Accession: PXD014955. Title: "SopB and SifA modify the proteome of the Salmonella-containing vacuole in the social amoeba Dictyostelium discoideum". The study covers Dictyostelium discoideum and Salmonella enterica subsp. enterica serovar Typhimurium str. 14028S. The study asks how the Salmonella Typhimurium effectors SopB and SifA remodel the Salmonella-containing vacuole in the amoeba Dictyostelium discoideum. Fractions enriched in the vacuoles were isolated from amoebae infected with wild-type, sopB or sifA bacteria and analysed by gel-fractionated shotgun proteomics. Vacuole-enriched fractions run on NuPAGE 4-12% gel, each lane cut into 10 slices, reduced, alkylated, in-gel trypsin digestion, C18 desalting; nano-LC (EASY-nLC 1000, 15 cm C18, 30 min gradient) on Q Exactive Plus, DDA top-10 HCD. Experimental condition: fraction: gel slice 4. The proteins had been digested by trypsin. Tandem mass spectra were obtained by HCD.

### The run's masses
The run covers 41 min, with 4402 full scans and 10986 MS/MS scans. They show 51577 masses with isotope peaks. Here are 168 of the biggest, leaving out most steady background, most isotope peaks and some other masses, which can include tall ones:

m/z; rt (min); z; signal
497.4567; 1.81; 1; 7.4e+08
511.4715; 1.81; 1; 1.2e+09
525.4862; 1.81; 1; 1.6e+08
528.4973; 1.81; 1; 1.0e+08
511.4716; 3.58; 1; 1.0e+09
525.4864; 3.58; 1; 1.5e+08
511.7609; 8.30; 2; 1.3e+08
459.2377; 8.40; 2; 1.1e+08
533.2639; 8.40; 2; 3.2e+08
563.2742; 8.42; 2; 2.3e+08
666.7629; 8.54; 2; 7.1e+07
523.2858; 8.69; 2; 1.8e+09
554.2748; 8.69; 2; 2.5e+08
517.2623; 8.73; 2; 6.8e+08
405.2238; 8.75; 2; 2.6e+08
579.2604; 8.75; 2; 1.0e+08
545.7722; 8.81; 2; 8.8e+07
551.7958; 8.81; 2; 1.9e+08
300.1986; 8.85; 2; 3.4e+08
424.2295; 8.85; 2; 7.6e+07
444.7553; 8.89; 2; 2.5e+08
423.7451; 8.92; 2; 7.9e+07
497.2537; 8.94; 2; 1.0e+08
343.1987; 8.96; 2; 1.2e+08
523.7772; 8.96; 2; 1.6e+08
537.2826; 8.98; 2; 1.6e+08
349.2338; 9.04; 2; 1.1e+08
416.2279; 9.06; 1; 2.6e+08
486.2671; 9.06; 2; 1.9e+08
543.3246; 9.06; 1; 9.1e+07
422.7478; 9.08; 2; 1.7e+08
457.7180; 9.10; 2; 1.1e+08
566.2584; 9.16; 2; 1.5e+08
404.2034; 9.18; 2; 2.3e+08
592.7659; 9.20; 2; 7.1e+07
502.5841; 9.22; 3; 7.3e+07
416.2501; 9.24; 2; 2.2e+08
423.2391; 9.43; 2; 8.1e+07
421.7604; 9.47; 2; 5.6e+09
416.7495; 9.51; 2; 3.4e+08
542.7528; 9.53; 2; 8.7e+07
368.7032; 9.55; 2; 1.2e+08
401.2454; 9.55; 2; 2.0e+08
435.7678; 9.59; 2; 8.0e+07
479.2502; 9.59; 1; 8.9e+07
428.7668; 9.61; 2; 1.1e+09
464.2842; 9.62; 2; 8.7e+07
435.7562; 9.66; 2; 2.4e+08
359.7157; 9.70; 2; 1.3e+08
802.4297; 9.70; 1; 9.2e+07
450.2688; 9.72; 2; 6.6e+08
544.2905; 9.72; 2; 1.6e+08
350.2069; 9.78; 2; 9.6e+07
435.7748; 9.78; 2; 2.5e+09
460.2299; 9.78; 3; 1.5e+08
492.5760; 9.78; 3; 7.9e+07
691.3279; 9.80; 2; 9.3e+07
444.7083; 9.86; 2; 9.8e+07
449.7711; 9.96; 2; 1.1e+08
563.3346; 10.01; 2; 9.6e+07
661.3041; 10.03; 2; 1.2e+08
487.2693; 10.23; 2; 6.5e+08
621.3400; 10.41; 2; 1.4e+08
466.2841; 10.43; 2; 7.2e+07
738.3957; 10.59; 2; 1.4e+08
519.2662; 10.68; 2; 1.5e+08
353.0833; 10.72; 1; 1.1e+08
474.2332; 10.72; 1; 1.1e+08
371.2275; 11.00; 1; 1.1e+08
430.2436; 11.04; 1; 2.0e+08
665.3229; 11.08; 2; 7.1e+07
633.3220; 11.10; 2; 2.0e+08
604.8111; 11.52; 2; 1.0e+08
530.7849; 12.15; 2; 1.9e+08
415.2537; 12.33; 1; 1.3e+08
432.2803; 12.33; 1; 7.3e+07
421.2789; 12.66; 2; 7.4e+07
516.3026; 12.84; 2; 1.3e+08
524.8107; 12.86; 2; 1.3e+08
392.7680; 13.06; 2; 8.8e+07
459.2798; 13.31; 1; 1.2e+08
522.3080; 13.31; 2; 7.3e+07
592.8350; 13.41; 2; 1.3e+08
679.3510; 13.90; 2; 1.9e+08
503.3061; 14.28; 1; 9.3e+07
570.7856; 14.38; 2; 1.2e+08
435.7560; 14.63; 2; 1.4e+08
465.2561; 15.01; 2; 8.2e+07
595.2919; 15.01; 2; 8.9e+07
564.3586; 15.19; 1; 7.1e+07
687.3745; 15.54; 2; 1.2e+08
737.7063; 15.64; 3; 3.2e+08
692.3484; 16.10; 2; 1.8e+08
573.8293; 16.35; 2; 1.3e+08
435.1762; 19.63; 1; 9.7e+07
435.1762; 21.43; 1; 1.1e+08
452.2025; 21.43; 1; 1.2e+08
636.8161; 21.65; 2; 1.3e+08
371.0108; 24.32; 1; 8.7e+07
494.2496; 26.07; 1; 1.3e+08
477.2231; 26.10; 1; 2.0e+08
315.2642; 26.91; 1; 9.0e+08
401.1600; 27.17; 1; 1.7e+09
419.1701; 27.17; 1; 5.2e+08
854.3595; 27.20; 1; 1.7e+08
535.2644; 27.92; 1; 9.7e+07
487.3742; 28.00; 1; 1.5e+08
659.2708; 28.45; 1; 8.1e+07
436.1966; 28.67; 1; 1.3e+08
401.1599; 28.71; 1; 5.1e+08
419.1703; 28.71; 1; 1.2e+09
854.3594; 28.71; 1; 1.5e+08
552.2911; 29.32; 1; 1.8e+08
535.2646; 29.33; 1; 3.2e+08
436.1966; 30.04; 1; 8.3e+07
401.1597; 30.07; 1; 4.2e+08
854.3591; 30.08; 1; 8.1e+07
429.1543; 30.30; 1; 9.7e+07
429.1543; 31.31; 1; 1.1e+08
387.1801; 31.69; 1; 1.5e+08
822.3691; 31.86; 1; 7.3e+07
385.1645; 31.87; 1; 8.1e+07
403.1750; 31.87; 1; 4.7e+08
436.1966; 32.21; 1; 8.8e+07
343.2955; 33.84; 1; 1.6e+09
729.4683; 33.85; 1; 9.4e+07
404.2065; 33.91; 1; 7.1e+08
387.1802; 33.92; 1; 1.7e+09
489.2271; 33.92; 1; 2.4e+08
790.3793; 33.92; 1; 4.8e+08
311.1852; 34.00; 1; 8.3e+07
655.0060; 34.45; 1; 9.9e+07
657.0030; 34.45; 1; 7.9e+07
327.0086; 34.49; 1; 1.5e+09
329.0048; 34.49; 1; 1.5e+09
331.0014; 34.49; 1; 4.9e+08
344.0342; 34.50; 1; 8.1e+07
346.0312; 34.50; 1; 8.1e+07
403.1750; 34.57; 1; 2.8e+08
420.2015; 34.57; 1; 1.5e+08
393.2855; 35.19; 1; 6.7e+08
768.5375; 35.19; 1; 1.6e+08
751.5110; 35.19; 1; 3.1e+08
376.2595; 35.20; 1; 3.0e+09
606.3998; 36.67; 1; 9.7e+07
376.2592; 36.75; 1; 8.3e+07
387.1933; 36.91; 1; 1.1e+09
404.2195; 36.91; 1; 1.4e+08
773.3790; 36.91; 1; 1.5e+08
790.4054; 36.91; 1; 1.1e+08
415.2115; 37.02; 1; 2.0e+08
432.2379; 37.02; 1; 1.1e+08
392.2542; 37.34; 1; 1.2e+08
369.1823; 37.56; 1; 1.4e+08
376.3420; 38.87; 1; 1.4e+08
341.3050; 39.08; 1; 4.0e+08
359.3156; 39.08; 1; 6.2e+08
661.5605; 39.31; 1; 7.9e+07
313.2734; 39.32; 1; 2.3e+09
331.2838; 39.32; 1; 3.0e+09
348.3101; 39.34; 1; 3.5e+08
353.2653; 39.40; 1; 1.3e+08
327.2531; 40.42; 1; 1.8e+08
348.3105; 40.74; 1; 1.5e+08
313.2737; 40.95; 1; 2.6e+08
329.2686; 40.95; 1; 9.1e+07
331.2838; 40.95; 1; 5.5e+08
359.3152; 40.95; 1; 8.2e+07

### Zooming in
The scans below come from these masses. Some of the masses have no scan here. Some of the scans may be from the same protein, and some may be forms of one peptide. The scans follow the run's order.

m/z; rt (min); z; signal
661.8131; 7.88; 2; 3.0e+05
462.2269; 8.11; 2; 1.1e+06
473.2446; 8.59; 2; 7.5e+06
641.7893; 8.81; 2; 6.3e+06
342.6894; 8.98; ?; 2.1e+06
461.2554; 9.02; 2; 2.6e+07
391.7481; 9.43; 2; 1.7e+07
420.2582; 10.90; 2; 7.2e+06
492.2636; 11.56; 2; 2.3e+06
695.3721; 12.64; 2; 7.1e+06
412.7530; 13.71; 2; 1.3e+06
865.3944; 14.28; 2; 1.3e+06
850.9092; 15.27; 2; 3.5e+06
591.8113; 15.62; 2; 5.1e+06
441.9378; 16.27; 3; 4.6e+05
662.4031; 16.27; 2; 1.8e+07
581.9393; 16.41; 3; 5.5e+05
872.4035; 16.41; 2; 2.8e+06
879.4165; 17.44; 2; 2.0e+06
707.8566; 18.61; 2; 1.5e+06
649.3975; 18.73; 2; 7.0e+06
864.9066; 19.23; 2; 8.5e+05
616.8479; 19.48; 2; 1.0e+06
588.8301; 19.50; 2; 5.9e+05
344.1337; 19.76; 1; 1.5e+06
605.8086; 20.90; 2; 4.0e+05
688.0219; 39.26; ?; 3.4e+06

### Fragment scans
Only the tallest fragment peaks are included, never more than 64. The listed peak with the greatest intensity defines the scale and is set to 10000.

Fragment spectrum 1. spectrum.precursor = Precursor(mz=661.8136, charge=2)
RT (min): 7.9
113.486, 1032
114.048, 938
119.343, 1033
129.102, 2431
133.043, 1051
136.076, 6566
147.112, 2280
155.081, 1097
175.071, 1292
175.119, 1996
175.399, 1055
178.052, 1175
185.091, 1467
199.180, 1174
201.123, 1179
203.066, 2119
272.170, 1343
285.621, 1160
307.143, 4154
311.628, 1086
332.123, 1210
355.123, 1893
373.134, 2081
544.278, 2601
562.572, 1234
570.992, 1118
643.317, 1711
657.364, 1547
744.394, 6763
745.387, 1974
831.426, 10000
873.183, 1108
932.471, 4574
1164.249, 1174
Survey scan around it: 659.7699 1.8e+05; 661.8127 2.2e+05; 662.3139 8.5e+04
Matched peaks:
- y_1, 175.119
- y_2, 272.170
- y_5, 544.278
- y_6, 657.364
- y_7, 744.394
- y_8, 831.426
- y_9, 932.471
- b_2, 203.066
- b_4-H2O, 373.134
- a_2, 175.071
- internal SP, 185.091
- internal SL, 201.123
Candidate: SDSTTSSLANSPR, 99%

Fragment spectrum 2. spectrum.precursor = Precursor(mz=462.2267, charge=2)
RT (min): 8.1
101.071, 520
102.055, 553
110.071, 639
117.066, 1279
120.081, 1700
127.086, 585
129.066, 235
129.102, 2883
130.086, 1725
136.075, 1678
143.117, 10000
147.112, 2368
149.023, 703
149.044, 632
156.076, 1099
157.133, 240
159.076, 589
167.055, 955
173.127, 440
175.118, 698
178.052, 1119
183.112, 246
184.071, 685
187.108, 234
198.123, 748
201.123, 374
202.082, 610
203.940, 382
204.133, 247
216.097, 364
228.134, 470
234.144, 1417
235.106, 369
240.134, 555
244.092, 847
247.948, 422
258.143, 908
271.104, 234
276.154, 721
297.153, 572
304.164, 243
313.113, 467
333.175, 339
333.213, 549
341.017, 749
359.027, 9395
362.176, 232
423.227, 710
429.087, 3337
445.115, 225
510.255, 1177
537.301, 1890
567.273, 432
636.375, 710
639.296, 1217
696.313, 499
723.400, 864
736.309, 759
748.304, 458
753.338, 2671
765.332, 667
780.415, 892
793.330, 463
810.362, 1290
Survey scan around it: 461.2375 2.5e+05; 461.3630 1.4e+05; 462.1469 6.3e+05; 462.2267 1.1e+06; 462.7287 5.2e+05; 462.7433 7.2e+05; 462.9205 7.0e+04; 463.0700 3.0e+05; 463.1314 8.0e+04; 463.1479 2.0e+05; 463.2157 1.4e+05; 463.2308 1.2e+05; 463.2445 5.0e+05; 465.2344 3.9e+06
Matched peaks:
- y_1, 147.112
- y_2, 276.154
- y_3, 423.227
- y_4, 510.255
- y_5, 639.296
- y_6, 753.338
- y_1-H2O, 129.102
- y_1-NH3, 130.086
- y_2-H2O, 258.143
- y_6-NH3, 736.309
- a_1, 143.117
- Imm-E, 102.055
- Imm-F, 120.081
Candidate: (+57.02)-INESFEK, 50%; alternatively INE(+57.02)SFEK, 20%
The fragments leave the site open.

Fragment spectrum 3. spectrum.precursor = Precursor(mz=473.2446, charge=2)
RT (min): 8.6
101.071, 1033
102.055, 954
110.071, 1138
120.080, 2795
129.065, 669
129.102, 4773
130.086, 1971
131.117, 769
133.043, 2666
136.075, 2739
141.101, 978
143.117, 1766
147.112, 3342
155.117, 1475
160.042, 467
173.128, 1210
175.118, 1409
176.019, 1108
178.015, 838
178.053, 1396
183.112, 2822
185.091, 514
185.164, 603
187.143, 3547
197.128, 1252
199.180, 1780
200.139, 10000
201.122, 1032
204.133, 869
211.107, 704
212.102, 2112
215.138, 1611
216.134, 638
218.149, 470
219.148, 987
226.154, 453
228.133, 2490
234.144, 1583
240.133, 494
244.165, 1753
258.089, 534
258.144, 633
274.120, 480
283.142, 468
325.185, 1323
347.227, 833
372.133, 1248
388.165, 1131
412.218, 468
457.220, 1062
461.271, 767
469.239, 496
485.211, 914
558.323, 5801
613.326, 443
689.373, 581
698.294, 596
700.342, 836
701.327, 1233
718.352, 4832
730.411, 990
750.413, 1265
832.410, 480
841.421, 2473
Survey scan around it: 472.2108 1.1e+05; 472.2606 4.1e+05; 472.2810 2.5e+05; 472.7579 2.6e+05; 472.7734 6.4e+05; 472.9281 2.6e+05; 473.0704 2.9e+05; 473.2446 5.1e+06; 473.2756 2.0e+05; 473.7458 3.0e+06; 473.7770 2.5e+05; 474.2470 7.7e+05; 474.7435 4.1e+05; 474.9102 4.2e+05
Matched peaks:
- y_1, 147.112
- y_2, 234.144
- y_3, 347.227
- y_4, 461.271
- y_5, 558.323
- y_6, 718.352
- b_2, 228.133
- b_3, 388.165
- b_4, 485.211
- y_1-H2O, 129.102
- y_1-NH3, 130.086
- y_2-H2O, 216.134
- y_6-H2O, 700.342
- y_6-NH3, 701.327
- b_2-NH3, 211.107
- a_2, 200.139
- a_4, 457.220
- internal PNI, 325.185
- internal C(+57.02)PN, 372.133
- internal PNIS, 412.218
- Imm-C(cam), 133.043
Candidate: NLC(+57.02)PNISK, 99%

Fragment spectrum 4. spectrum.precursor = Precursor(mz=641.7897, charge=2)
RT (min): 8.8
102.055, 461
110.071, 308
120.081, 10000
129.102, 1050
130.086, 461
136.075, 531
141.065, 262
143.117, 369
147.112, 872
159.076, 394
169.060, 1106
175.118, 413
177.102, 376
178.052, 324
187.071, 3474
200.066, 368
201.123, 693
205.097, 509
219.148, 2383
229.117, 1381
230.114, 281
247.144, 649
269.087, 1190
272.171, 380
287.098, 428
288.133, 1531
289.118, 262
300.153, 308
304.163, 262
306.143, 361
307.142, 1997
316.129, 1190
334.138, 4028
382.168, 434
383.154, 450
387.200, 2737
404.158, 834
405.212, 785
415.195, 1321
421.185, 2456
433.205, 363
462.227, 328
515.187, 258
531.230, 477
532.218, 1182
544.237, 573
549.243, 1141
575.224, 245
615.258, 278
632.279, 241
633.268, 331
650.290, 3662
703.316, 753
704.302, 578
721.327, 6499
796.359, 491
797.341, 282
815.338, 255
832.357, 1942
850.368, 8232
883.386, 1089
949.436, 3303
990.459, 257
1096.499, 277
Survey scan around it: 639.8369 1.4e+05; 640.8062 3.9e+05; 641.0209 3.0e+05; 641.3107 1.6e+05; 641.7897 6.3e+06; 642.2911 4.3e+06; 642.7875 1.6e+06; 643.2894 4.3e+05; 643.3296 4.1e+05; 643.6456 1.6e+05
Matched peaks:
- y_1, 147.112
- y_2, 307.142
- y_3, 421.185
- y_4, 549.243
- y_5, 650.290
- y_6, 721.327
- y_7, 850.368
- y_8, 949.436
- y_9, 1096.499
- b_2, 187.071
- b_3, 334.138
- b_4, 433.205
- y_1-H2O, 129.102
- y_1-NH3, 130.086
- y_3-NH3, 404.158
- y_4-H2O, 531.230
- y_4-NH3, 532.218
- y_5-H2O, 632.279
- y_6-H2O, 703.316
- y_6-NH3, 704.302
- y_7-H2O, 832.357
- b_2-H2O, 169.060
- b_3-H2O, 316.129
- b_4-H2O, 415.195
- b_5-H2O, 544.237
- a_1, 102.055
- a_2, 159.076
- a_3, 306.143
- a_4, 405.212
- internal GF-CO, 177.102
- internal VE-CO, 201.123
- internal GF, 205.097
- internal FV-CO, 219.148
- internal VE, 229.117
- internal TQ, 230.114
- internal FV, 247.144
- internal VEA, 300.153
- internal GFV, 304.163
- Imm-F, 120.081
Candidate: EGFVEATQNC(+57.02)K, 99%

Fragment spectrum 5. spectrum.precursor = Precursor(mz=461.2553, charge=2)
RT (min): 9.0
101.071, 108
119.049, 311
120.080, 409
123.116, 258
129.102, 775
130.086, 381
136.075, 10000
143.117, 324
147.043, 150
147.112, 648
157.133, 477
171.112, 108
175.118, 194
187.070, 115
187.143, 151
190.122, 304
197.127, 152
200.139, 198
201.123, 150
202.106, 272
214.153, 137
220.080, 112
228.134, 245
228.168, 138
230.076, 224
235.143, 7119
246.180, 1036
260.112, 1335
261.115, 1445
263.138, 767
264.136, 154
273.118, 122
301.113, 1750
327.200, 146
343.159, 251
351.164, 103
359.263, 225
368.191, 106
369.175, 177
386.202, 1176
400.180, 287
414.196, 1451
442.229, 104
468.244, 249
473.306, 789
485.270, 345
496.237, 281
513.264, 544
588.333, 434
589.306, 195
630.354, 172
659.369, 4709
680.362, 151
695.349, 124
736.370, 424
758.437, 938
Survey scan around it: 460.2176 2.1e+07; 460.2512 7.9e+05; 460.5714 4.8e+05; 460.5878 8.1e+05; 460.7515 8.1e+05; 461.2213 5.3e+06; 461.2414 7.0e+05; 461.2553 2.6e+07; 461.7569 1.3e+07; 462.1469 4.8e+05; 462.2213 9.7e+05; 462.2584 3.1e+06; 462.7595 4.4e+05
Matched peaks:
- y_1, 147.112
- y_2, 246.180
- y_3, 359.263
- y_4, 473.306
- y_5, 588.333
- y_6, 659.369
- y_7, 758.437
- b_2, 263.138
- y_1-H2O, 129.102
- y_1-NH3, 130.086
- y_2-H2O, 228.168
- a_2, 235.143
- internal VA-CO, 143.117
- internal VA, 171.112
- internal AD, 187.070
- internal NI-CO, 200.139
- internal NI, 228.134
- internal DN, 230.076
- internal ADN, 301.113
- internal NIV, 327.200
- internal DNI, 343.159
- internal VADN, 400.180
- internal ADNI, 414.196
- internal DNIV, 442.229
- Imm-Y, 136.075
Candidate: YVADNIVK, 99%

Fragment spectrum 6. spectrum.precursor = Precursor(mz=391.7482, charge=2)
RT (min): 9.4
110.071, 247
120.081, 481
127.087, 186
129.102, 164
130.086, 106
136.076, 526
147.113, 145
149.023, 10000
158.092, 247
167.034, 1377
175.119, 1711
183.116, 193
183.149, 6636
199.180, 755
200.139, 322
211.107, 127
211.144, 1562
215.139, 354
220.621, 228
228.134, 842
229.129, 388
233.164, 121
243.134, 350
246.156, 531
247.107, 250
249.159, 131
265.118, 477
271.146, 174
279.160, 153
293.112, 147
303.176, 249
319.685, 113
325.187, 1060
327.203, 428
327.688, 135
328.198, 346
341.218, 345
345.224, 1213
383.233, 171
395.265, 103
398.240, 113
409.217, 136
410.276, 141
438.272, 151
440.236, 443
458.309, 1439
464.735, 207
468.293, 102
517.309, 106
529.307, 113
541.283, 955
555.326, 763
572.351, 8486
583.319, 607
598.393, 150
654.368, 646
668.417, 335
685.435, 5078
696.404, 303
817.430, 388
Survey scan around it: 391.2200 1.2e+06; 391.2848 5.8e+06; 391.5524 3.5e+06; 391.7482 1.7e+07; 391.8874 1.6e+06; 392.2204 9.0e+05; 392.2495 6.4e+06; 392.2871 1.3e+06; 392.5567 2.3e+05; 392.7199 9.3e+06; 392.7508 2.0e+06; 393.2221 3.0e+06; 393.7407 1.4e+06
Matched peaks:
- y_1, 175.119
- y_2, 246.156
- y_3, 345.224
- y_4, 458.309
- y_5, 572.351
- y_6, 685.435
- b_2, 211.144
- b_3, 325.187
- b_4, 438.272
- y_1-NH3, 158.092
- y_2-NH3, 229.129
- y_3-NH3, 328.198
- y_5-NH3, 555.326
- a_2, 183.149
- a_4, 410.276
- precursor-NH3++, 383.233
- internal LN-CO, 200.139
- internal LN, 228.134
- internal NLV, 327.203
- internal LNL, 341.218
- internal NLVA, 398.240
Candidate: PLNLVAR, 99%

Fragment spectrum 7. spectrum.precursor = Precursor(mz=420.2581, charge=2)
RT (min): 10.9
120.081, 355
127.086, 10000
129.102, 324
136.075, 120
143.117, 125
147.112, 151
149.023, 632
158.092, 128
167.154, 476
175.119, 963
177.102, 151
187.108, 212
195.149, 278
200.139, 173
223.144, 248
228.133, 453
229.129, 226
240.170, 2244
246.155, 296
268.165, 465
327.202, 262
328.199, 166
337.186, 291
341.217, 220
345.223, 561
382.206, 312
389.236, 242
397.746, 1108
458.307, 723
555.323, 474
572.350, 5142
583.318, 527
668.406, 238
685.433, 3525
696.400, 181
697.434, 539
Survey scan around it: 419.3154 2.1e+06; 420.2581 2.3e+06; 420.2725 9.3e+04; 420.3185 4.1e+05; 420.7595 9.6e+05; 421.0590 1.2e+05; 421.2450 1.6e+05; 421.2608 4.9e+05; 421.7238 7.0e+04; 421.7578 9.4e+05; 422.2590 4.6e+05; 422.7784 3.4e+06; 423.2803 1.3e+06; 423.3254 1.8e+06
Compared with scan 6, the neutral mass is about 57.02 Da heavier. Recurring here: scan 6's y_1, y_2, y_3, y_4, y_5 and y_6. Moved by the same mass: scan 6's b_2 to 268.165, b_3 to 382.206.
Matched peaks:
- y_1, 175.119
- y_2, 246.155
- y_3, 345.223
- y_4, 458.307
- y_5, 572.350
- y_6, 685.433
- b_2, 268.165
- b_3, 382.206
- y_1-NH3, 158.092
- y_2-NH3, 229.129
- y_3-NH3, 328.199
- y_5-NH3, 555.323
- y_6-NH3, 668.406
- a_1, 127.086
- a_2, 240.170
- internal LN-CO, 200.139
- internal LN, 228.133
- internal NLV, 327.202
- internal LNL, 341.217
Candidate: (+57.02)-PLNLVAR, 80%

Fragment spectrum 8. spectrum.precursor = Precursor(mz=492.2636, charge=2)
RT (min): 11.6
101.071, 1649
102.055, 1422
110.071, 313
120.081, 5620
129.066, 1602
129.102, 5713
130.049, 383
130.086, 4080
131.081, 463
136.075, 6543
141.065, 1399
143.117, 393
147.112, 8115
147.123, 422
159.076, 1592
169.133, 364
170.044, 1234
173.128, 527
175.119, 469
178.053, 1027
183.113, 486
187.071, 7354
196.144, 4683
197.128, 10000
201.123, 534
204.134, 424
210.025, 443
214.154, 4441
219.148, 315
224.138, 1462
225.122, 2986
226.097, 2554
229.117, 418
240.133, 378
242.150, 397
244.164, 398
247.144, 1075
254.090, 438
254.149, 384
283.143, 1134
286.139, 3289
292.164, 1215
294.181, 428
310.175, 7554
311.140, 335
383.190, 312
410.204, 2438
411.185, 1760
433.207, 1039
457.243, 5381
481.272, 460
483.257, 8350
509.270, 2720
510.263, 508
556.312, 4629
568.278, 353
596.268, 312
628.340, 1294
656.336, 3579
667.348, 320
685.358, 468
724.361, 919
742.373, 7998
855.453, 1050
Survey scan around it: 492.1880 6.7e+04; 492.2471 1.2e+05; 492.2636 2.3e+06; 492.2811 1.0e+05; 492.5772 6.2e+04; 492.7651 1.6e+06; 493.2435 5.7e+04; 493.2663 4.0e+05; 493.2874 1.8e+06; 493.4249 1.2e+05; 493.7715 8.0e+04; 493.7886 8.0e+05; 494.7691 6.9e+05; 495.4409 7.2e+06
Matched peaks:
- y_1, 147.112
- y_2, 310.175
- y_3, 457.243
- y_4, 556.312
- y_5, 685.358
- y_6, 742.373
- y_7, 855.453
- b_2, 242.150
- y_1-H2O, 129.102
- y_1-NH3, 130.086
- y_2-H2O, 292.164
- y_5-H2O, 667.348
- y_6-H2O, 724.361
- b_2-H2O, 224.138
- b_2-NH3, 225.122
- b_4-H2O, 410.204
- b_4-NH3, 411.185
- b_5-H2O, 509.270
- b_6-H2O, 656.336
- a_1, 101.071
- a_2, 214.154
- precursor-H2O++, 483.257
- internal GE-CO, 159.076
- internal GE, 187.071
- internal EV-CO, 201.123
- internal VF-CO, 219.148
- internal EV, 229.117
- internal VF, 247.144
- internal FY-CO, 283.143
- internal GEV, 286.139
- internal FY, 311.140
- internal GEVF, 433.207
- Imm-E, 102.055
- Imm-F, 120.081
- Imm-Y, 136.075
Candidate: QLGEVFYK, 99%

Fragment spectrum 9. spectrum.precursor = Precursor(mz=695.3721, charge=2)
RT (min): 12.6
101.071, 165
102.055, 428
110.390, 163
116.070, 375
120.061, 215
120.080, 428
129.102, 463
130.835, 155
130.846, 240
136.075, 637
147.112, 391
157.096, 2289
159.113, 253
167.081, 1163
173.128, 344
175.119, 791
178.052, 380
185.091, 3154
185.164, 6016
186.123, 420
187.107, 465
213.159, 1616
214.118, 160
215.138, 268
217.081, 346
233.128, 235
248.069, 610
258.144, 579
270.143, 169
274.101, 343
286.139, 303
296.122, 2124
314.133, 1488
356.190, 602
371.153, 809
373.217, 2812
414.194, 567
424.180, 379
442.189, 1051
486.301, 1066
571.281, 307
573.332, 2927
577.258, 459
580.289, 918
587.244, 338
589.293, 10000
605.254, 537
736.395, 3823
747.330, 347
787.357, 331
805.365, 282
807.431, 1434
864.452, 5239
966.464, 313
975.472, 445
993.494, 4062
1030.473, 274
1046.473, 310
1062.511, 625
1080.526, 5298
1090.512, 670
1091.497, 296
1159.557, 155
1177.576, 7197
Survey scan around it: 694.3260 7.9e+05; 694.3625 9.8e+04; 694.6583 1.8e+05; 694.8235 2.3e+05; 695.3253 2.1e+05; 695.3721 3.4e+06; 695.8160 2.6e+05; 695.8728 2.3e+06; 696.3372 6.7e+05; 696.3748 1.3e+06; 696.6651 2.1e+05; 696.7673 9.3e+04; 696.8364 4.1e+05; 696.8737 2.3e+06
Matched peaks:
- y_1, 175.119
- y_3, 373.217
- y_4, 486.301
- y_5, 573.332
- y_6, 736.395
- y_7, 807.431
- y_8, 864.452
- y_9, 993.494
- y_10, 1080.526
- y_11, 1177.576
- y_11++, 589.293
- b_2, 213.159
- y_3-NH3, 356.190
- y_10-H2O, 1062.511
- y_11-H2O++, 580.289
- a_2, 185.164
- internal PS-CO, 157.096
- internal PS-H2O, 167.081
- internal PS, 185.091
- internal SE, 217.081
- internal SEG, 274.101
- internal PSE-H2O, 296.122
- internal PSE, 314.133
- internal PSEG, 371.153
- internal PSEGA, 442.189
- internal PSEGAY, 605.254
- Imm-E, 102.055
- Imm-Y, 136.075
Candidate: VIPSEGAYSLPTR, 99%

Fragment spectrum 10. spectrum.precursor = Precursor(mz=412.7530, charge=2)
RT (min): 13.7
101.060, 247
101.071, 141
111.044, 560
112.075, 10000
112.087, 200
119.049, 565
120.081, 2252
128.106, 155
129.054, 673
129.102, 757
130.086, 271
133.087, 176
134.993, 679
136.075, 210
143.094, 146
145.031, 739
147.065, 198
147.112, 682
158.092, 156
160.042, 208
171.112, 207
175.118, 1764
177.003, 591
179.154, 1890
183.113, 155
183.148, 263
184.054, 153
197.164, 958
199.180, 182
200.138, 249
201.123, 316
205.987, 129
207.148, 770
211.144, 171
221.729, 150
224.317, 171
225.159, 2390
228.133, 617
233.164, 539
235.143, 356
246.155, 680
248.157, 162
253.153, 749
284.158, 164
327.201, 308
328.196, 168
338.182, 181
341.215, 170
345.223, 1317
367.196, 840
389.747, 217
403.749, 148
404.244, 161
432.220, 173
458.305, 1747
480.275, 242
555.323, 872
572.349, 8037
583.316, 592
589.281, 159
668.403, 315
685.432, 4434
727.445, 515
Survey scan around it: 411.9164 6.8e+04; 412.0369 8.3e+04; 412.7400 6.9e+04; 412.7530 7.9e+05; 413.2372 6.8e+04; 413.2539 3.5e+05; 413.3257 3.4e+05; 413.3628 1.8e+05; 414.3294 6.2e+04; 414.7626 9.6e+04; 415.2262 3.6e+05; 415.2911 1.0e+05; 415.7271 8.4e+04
Relative to scan 6, this peptide measures about 42.01 Da heavier. The peaks in common include scan 6's y_1, y_2, y_3, y_4, y_5 and y_6. Moved by the same mass: scan 6's b_2 to 253.153, b_3 to 367.196, b_4 to 480.275.
Matched peaks:
- y_1, 175.118
- y_2, 246.155
- y_3, 345.223
- y_4, 458.305
- y_5, 572.349
- y_6, 685.432
- b_2, 253.153
- b_3, 367.196
- b_4, 480.275
- y_1-NH3, 158.092
- y_3-NH3, 328.196
- y_5-NH3, 555.323
- y_6-NH3, 668.403
- b_2-H2O, 235.143
- a_1, 112.075
- a_2, 225.159
- precursor-H2O++, 403.749
- internal VA, 171.112
- internal LN-CO, 200.138
- internal LN, 228.133
- internal NLV, 327.201
- internal LNL, 341.215
- Imm-R-NH3, 112.087
Candidate: (+42.01)-PLNLVAR, 99%

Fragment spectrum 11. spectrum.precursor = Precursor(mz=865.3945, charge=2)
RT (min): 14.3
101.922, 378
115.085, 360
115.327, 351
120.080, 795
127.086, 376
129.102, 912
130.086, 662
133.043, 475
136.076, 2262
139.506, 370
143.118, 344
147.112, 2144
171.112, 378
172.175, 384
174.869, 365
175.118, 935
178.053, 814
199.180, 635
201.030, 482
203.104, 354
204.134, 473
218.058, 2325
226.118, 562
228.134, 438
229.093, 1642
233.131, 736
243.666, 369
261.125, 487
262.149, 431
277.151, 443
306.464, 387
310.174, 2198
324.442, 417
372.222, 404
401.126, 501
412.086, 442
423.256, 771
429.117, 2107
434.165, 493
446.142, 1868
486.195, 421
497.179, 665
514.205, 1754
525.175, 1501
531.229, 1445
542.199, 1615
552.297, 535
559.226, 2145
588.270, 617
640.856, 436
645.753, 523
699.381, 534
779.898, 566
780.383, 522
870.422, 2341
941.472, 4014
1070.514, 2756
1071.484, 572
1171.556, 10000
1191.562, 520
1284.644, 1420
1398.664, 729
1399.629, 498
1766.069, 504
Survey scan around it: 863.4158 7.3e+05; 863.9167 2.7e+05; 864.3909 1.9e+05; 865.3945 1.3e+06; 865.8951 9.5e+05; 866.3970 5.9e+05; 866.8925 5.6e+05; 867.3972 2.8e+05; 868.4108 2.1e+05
Matched peaks:
- y_1, 147.112
- y_2, 310.174
- y_3, 423.256
- y_4, 552.297
- y_5, 699.381
- y_7, 870.422
- y_8, 941.472
- y_9, 1070.514
- y_10, 1171.556
- y_11, 1284.644
- y_12, 1398.664
- b_2, 218.058
- b_4, 446.142
- b_5, 559.226
- y_1-H2O, 129.102
- y_1-NH3, 130.086
- b_4-NH3, 429.117
- b_5-NH3, 542.199
- a_5, 531.229
- internal NI, 228.134
- internal NN, 229.093
- internal LY, 277.151
- Imm-F, 120.080
- Imm-C(cam), 133.043
- Imm-Y, 136.076
Candidate: GC(+57.02)NNITEAGNFELYK, 99%

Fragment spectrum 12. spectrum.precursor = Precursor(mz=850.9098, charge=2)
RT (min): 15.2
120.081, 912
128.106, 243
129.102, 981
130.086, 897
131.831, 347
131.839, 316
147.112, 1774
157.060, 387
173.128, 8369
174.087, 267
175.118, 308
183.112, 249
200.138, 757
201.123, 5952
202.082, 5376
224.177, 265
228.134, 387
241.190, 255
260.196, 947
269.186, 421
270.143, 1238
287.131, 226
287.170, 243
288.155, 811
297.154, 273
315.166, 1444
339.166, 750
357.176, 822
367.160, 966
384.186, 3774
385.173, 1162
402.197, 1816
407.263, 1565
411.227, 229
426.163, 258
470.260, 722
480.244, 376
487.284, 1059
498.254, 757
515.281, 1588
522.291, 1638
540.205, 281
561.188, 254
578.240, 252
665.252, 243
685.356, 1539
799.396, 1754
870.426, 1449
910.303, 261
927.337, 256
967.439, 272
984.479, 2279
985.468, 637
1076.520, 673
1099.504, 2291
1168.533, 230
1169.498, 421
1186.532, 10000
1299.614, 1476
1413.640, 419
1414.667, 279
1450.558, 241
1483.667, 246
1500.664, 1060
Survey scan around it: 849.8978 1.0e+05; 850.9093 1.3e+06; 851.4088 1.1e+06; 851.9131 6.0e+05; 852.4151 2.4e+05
Matched peaks:
- y_1, 147.112
- y_2, 260.196
- y_3, 407.263
- y_4, 522.291
- y_5, 685.356
- y_6, 799.396
- y_7, 870.426
- y_8, 984.479
- y_9, 1099.504
- y_10, 1186.532
- y_11, 1299.614
- b_2, 201.123
- b_3, 288.155
- b_4, 402.197
- b_5, 515.281
- y_1-H2O, 129.102
- y_1-NH3, 130.086
- y_10-H2O, 1168.533
- y_10-NH3, 1169.498
- y_13-NH3, 1483.667
- b_2-H2O, 183.112
- b_3-H2O, 270.143
- b_4-H2O, 384.186
- b_4-NH3, 385.173
- b_5-NH3, 498.254
- a_2, 173.128
- a_5, 487.284
- internal SN-CO, 174.087
- internal NI-CO, 200.138
- internal SN, 202.082
- internal NI, 228.134
- internal ISN-H2O, 297.154
- internal ISN, 315.166
- internal YDF, 426.163
- internal NYDF, 540.205
- Imm-F, 120.081
Candidate: SISNISDNANYDFIK, 99%

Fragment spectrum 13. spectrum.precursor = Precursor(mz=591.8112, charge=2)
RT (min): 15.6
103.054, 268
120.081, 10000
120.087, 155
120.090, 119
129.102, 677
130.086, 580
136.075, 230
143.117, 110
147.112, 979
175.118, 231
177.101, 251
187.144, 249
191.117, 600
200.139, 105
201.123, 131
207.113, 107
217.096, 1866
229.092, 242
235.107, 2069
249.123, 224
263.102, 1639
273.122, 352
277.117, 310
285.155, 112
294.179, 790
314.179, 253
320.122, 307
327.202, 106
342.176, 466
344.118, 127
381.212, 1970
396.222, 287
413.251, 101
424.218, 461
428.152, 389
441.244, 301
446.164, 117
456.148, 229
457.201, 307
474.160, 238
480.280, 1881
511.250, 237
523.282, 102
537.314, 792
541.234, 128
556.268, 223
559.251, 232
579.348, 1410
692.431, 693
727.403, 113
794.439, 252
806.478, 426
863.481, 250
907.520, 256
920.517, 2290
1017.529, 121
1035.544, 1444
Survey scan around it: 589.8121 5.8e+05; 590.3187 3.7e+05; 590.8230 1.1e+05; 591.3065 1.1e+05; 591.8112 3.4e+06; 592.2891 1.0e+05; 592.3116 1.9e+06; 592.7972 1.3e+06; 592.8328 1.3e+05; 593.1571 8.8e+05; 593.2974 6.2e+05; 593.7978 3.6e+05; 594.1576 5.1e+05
Matched peaks:
- y_1, 147.112
- y_2, 294.179
- y_3, 381.212
- y_4, 480.280
- y_5, 579.348
- y_6, 692.431
- y_7, 806.478
- y_9, 920.517
- y_10, 1035.544
- b_2, 263.102
- b_3, 320.122
- y_1-H2O, 129.102
- y_1-NH3, 130.086
- y_10-H2O, 1017.529
- b_5-NH3, 474.160
- a_2, 235.107
- internal GGN, 229.092
- internal GNL, 285.155
- internal NLV, 327.202
- internal GGNL, 342.176
- internal DGGN, 344.118
- Imm-F, 120.081
Candidate: FDGGNLVVSFK, 99%

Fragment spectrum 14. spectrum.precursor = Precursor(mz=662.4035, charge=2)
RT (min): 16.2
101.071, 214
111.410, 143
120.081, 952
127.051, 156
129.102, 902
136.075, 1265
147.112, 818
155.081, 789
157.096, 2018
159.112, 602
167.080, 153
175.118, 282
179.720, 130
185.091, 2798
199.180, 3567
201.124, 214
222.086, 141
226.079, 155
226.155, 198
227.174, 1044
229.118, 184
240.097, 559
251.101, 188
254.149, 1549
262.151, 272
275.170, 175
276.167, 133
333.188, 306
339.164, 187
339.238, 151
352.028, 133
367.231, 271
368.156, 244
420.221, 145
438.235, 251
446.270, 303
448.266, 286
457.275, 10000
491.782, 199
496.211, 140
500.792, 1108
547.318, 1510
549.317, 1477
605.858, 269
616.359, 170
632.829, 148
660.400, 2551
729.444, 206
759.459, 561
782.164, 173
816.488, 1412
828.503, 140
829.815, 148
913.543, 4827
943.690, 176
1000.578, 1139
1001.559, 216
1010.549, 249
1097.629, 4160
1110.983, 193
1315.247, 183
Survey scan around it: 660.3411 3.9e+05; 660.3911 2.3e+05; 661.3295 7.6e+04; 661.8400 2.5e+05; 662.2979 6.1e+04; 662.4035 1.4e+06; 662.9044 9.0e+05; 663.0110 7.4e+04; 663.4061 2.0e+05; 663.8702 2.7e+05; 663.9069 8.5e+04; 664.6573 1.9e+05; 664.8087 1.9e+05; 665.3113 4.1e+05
Matched peaks:
- y_1, 175.118
- y_2, 262.151
- y_3, 333.188
- y_4, 446.270
- y_5, 547.318
- y_6, 660.400
- y_8, 816.488
- y_9, 913.543
- y_9++, 457.275
- y_10, 1000.578
- y_10++, 500.792
- y_11, 1097.629
- y_11++, 549.317
- y_12++, 605.858
- b_2, 227.174
- y_9-H2O++, 448.266
- y_10-H2O++, 491.782
- a_2, 199.180
- internal GV-CO, 129.102
- internal PG, 155.081
- internal GV, 157.096
- internal PS-H2O, 167.080
- internal PS, 185.091
- internal PGV, 254.149
- internal PSPG, 339.164
- internal PGVL, 367.231
- internal PSPGV, 438.235
Candidate: ILPSPGVLTLASR, 99%

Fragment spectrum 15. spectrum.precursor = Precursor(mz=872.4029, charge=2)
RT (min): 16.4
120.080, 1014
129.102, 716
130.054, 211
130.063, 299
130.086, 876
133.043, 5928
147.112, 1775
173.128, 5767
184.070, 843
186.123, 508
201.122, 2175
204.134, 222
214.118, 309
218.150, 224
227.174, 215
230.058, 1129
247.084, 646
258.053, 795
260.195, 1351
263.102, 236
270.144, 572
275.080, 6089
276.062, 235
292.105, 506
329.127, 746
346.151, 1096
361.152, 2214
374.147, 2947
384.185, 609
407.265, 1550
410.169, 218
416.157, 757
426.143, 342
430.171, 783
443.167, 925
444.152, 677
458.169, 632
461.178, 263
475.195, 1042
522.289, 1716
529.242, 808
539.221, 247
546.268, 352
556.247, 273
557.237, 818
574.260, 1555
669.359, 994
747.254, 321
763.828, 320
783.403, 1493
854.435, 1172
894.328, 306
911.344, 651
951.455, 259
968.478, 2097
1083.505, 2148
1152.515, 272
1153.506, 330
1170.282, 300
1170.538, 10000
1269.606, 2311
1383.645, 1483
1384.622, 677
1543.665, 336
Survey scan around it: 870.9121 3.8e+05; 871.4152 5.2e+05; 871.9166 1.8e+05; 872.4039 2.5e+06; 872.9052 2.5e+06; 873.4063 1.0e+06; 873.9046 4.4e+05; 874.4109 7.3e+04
Matched peaks:
- y_1, 147.112
- y_2, 260.195
- y_3, 407.265
- y_4, 522.289
- y_5, 669.359
- y_6, 783.403
- y_7, 854.435
- y_8, 968.478
- y_9, 1083.505
- y_10, 1170.538
- y_11, 1269.606
- y_12, 1383.645
- y_13, 1543.665
- b_2, 201.122
- b_3, 361.152
- b_4, 475.195
- b_5, 574.260
- y_1-H2O, 129.102
- y_1-NH3, 130.086
- y_8-NH3, 951.455
- y_10-H2O, 1152.515
- y_10-NH3, 1153.506
- y_13-NH3++, 763.828
- b_4-NH3, 458.169
- b_5-H2O, 556.247
- b_5-NH3, 557.237
- a_2, 173.128
- a_5, 546.268
- internal NV-CO, 186.123
- internal NV, 214.118
- internal C(+57.02)N-CO, 247.084
- internal FD, 263.102
- internal C(+57.02)N, 275.080
- internal C(+57.02)NV, 374.147
- internal FDF, 410.169
- internal C(+57.02)NVS, 461.178
- Imm-F, 120.080
- Imm-C(cam), 133.043
Candidate: SIC(+57.02)NVSDNANFDFIK, 99%

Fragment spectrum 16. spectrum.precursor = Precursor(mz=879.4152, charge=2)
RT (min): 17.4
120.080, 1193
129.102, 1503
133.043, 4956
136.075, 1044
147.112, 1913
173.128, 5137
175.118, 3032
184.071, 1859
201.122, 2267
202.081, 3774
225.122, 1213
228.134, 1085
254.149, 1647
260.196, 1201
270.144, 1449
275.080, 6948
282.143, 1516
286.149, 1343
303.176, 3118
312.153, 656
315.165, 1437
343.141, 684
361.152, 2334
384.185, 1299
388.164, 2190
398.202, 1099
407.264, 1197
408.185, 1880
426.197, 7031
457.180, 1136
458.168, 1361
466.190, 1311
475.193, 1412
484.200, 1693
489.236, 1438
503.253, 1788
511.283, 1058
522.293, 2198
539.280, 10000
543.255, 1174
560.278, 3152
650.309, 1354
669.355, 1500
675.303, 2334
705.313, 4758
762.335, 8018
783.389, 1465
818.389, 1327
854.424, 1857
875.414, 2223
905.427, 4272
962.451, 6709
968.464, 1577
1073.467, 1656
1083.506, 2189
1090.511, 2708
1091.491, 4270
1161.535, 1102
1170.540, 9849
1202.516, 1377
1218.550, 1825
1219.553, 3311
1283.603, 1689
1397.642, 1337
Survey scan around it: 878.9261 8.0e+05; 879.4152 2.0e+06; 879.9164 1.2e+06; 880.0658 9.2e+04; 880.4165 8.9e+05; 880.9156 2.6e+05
Matched peaks:
- y_1, 147.112
- y_2, 260.196
- y_3, 407.264
- y_4, 522.293
- y_5, 669.355
- y_6, 783.389
- y_7, 854.424
- y_8, 968.464
- y_9, 1083.506
- y_10, 1170.540
- y_11, 1283.603
- y_12, 1397.642
- b_2, 201.122
- b_3, 361.152
- b_4, 475.193
- b_6, 675.303
- y_1-H2O, 129.102
- b_3-H2O, 343.141
- b_4-H2O, 457.180
- b_4-NH3, 458.168
- a_2, 173.128
- internal NIS, 315.165
- internal IC(+57.02)N, 388.164
- Imm-F, 120.080
- Imm-C(cam), 133.043
Candidate: SIC(+57.02)NISDNANFDFIK, 99%

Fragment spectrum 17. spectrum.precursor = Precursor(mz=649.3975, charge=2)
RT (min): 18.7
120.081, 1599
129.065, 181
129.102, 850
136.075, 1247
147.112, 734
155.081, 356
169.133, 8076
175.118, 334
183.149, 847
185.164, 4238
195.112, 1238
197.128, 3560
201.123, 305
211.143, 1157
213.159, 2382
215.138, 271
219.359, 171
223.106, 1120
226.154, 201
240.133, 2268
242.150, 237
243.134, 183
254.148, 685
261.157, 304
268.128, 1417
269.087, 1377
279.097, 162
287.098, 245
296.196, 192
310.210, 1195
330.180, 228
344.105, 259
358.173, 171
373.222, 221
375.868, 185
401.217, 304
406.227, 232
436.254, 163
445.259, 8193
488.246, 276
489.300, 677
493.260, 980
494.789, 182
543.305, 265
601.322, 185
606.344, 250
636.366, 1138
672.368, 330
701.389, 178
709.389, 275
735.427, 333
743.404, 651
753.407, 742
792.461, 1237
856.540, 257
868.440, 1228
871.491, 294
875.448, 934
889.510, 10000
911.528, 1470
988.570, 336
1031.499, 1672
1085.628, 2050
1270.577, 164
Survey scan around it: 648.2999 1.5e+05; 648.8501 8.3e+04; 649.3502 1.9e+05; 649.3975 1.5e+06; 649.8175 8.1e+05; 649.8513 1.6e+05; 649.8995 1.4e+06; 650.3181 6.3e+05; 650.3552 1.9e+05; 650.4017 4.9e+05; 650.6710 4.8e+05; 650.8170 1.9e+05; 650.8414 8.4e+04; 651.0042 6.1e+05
Matched peaks:
- y_1, 147.112
- y_5, 489.300
- y_6, 636.366
- y_7, 735.427
- y_8, 792.461
- y_9, 889.510
- y_9++, 445.259
- y_10, 988.570
- y_10++, 494.789
- y_11, 1085.628
- b_2, 213.159
- b_3, 310.210
- y_1-H2O, 129.102
- y_2-NH3, 201.123
- y_9-H2O, 871.491
- y_9-H2O++, 436.254
- a_2, 185.164
- internal PG, 155.081
- internal PV-CO, 169.133
- internal LP-CO, 183.149
- internal PV, 197.128
- internal LP, 211.143
- internal VPG, 254.148
- internal PGVF, 401.217
- internal PGVFS, 488.246
- Imm-F, 120.081
Candidate: VLPVPGVFSLAAK, 99%

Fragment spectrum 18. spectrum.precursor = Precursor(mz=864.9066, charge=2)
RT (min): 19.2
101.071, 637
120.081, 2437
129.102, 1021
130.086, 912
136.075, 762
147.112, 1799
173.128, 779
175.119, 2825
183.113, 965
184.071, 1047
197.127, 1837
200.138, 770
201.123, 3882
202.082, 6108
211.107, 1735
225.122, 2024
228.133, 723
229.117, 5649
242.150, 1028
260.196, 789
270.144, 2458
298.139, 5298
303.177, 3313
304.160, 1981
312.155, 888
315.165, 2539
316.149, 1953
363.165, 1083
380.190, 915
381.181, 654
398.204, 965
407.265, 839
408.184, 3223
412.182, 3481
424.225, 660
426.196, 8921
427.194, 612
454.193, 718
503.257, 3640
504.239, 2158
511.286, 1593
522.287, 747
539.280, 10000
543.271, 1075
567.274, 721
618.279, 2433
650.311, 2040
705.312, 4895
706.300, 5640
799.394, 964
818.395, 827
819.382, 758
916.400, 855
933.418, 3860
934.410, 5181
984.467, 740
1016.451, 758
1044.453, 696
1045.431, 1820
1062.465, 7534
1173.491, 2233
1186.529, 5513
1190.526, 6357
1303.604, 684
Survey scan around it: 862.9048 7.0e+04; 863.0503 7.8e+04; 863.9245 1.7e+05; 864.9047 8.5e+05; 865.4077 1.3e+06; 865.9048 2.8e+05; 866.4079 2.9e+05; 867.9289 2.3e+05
Relative to scan 12, the neutral mass is about 27.99 Da heavier. Recurring here: that scan's y_1, y_2, y_3, y_4, y_6, y_8 and y_10. Shifted by that mass: scan 12's b_2 to 229.117, b_3 to 316.149, b_5 to 543.271.
Matched peaks:
- y_1, 147.112
- y_2, 260.196
- y_3, 407.265
- y_4, 522.287
- y_6, 799.394
- y_8, 984.467
- y_10, 1186.529
- y_11++, 650.311
- b_2, 229.117
- b_3, 316.149
- b_5, 543.271
- b_10, 1044.453
- y_1-H2O, 129.102
- y_1-NH3, 130.086
- b_2-H2O, 211.107
- b_3-H2O, 298.139
- b_4-H2O, 412.182
- a_2, 201.123
- internal ISN, 315.165
- Imm-F, 120.081
- Imm-Y, 136.075
Candidate: (+27.99)-SISNISDNANYDFIK, 70%; alternatively S(+27.99)ISNISDNANYDFIK, 15%
The fragments leave the site open.

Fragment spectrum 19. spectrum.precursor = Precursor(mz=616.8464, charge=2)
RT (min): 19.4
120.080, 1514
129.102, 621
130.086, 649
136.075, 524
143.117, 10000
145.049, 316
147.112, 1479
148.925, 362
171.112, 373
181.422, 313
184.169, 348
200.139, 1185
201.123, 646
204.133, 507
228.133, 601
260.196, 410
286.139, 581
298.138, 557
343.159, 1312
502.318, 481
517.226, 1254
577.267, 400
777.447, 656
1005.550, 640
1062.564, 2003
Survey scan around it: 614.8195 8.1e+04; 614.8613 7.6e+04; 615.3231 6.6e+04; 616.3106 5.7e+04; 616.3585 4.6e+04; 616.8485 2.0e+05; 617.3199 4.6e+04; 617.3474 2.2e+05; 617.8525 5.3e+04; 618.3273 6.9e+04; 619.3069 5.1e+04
Matched peaks:
- y_1, 147.112
- y_2, 260.196
- y_4, 502.318
- y_6, 777.447
- y_8, 1005.550
- y_9, 1062.564
- b_1, 171.112
- b_2, 228.133
- b_3, 343.159
- y_1-H2O, 129.102
- y_1-NH3, 130.086
- a_1, 143.117
- a_2, 200.139
- internal GDL, 286.139
- Imm-F, 120.080
Candidate: (+57.02)-IGDLFQEIIK, 85%

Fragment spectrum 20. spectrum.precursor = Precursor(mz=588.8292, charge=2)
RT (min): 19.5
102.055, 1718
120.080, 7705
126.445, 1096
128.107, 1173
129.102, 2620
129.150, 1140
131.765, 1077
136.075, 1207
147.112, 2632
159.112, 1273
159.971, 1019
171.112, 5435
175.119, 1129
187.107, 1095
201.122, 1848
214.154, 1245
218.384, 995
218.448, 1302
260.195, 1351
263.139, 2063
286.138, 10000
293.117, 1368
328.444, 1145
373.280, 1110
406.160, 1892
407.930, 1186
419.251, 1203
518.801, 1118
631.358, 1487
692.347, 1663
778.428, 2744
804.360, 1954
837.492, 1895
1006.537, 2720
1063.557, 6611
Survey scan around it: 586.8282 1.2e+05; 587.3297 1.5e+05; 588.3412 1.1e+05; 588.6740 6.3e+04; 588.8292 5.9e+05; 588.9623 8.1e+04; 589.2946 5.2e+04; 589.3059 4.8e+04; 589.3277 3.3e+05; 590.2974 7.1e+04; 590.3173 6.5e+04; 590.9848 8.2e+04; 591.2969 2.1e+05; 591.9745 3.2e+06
Relative to scan 19, this peptide measures about 56.03 Da lighter. The peaks in common include that scan's y_1 and y_2. Shifted by that mass: that scan's y_9 to 1006.537 (y_8 here).
Matched peaks:
- y_1, 147.112
- y_2, 260.195
- y_3, 373.280
- y_5, 631.358
- y_6, 778.428
- y_8, 1006.537
- y_9, 1063.557
- b_2, 171.112
- b_3, 286.138
- y_1-H2O, 129.102
- internal FQ(+0.98)E, 406.160
- Imm-E, 102.055
- Imm-F, 120.080
Candidate: IGDLFQ(+0.98)EIIK, 98%

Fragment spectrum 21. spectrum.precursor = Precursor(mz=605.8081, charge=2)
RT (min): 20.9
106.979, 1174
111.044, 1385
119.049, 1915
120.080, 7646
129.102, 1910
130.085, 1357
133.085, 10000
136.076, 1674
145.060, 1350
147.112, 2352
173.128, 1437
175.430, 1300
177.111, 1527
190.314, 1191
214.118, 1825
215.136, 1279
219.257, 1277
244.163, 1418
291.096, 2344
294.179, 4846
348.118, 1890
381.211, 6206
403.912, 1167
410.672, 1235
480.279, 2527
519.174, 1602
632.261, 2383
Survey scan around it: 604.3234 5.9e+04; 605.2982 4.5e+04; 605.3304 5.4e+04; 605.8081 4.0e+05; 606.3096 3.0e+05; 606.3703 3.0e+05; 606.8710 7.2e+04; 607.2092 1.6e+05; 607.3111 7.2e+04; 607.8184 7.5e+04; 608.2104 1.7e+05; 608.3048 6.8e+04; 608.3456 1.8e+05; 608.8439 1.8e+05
Against scan 13, the neutral mass is about 27.99 Da heavier. Recurring here: that scan's y_1, y_2, y_3 and y_4. Moved by the same mass: that scan's b_2 to 291.096, b_3 to 348.118.
Matched peaks:
- y_1, 147.112
- y_2, 294.179
- y_3, 381.211
- y_4, 480.279
- b_2, 291.096
- b_3, 348.118
- b_5, 519.174
- b_6, 632.261
- y_1-H2O, 129.102
- y_1-NH3, 130.085
- Imm-F, 120.080
Candidate: (+27.99)-FDGGNLVVSFK, 90%

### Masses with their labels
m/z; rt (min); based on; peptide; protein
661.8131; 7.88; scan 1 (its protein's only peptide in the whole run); SDSTTSSLANSPR; Leucine-rich repeat-containing protein (Q54HB7) (rests on one peptide)
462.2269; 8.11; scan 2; (+57.02)-INESFEK (uncertain); Uncharacterized protein (Q54BI8), if the peptide is right
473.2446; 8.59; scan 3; NLC(+57.02)PNISK; Uncharacterized protein (Q54BI8)
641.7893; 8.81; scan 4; EGFVEATQNC(+57.02)K; Uncharacterized protein (Q54BI8)
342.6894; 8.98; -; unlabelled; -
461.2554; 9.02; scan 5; YVADNIVK; Uncharacterized protein (Q54BI8)
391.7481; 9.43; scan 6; PLNLVAR; Uncharacterized protein (Q54BI8)
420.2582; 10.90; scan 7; (+57.02)-PLNLVAR (uncertain); Uncharacterized protein (Q54BI8), if the peptide is right
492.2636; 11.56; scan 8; QLGEVFYK; Uncharacterized protein (Q54BI8)
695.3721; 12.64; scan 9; VIPSEGAYSLPTR; Uncharacterized protein (Q54BI8)
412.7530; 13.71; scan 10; (+42.01)-PLNLVAR; Uncharacterized protein (Q54BI8)
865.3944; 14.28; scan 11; GC(+57.02)NNITEAGNFELYK; Uncharacterized protein (Q54BI8)
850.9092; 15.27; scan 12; SISNISDNANYDFIK; Uncharacterized protein (Q54BI8)
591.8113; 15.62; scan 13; FDGGNLVVSFK; Uncharacterized protein (Q54BI8)
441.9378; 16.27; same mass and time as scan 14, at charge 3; ILPSPGVLTLASR; Uncharacterized protein (Q54BI8)
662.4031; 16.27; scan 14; ILPSPGVLTLASR; Uncharacterized protein (Q54BI8)
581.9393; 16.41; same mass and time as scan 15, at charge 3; SIC(+57.02)NVSDNANFDFIK; Uncharacterized protein (Q54BI8)
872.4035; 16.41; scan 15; SIC(+57.02)NVSDNANFDFIK; Uncharacterized protein (Q54BI8)
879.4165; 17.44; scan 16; SIC(+57.02)NISDNANFDFIK; Uncharacterized protein (Q54BI8)
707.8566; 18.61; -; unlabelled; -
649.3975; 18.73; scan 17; VLPVPGVFSLAAK; Uncharacterized protein (Q54BI8)
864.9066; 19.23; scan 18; (+27.99)-SISNISDNANYDFIK (site uncertain); Uncharacterized protein (Q54BI8)
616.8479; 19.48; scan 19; (+57.02)-IGDLFQEIIK; Uncharacterized protein (Q54BI8)
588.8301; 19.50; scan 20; IGDLFQ(+0.98)EIIK; Uncharacterized protein (Q54BI8)
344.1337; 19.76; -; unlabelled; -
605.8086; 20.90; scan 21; (+27.99)-FDGGNLVVSFK; Uncharacterized protein (Q54BI8)
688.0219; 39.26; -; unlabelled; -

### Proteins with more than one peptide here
- Scans 3, 4, 5, 6, 8, 9, 10, 11, 12, 13, 14, 15, 16, 17, 18, 19, 20 and 21: 14 peptides of Uncharacterized protein (DDB_G0293724, Q54BI8). These scans cover residues 2-8, 54-69, 123-150, 264-278, 402-429, 476-493, 540-567, 641-651 and 668-678 of its 695 residues. Scans 2 and 7 may belong here too.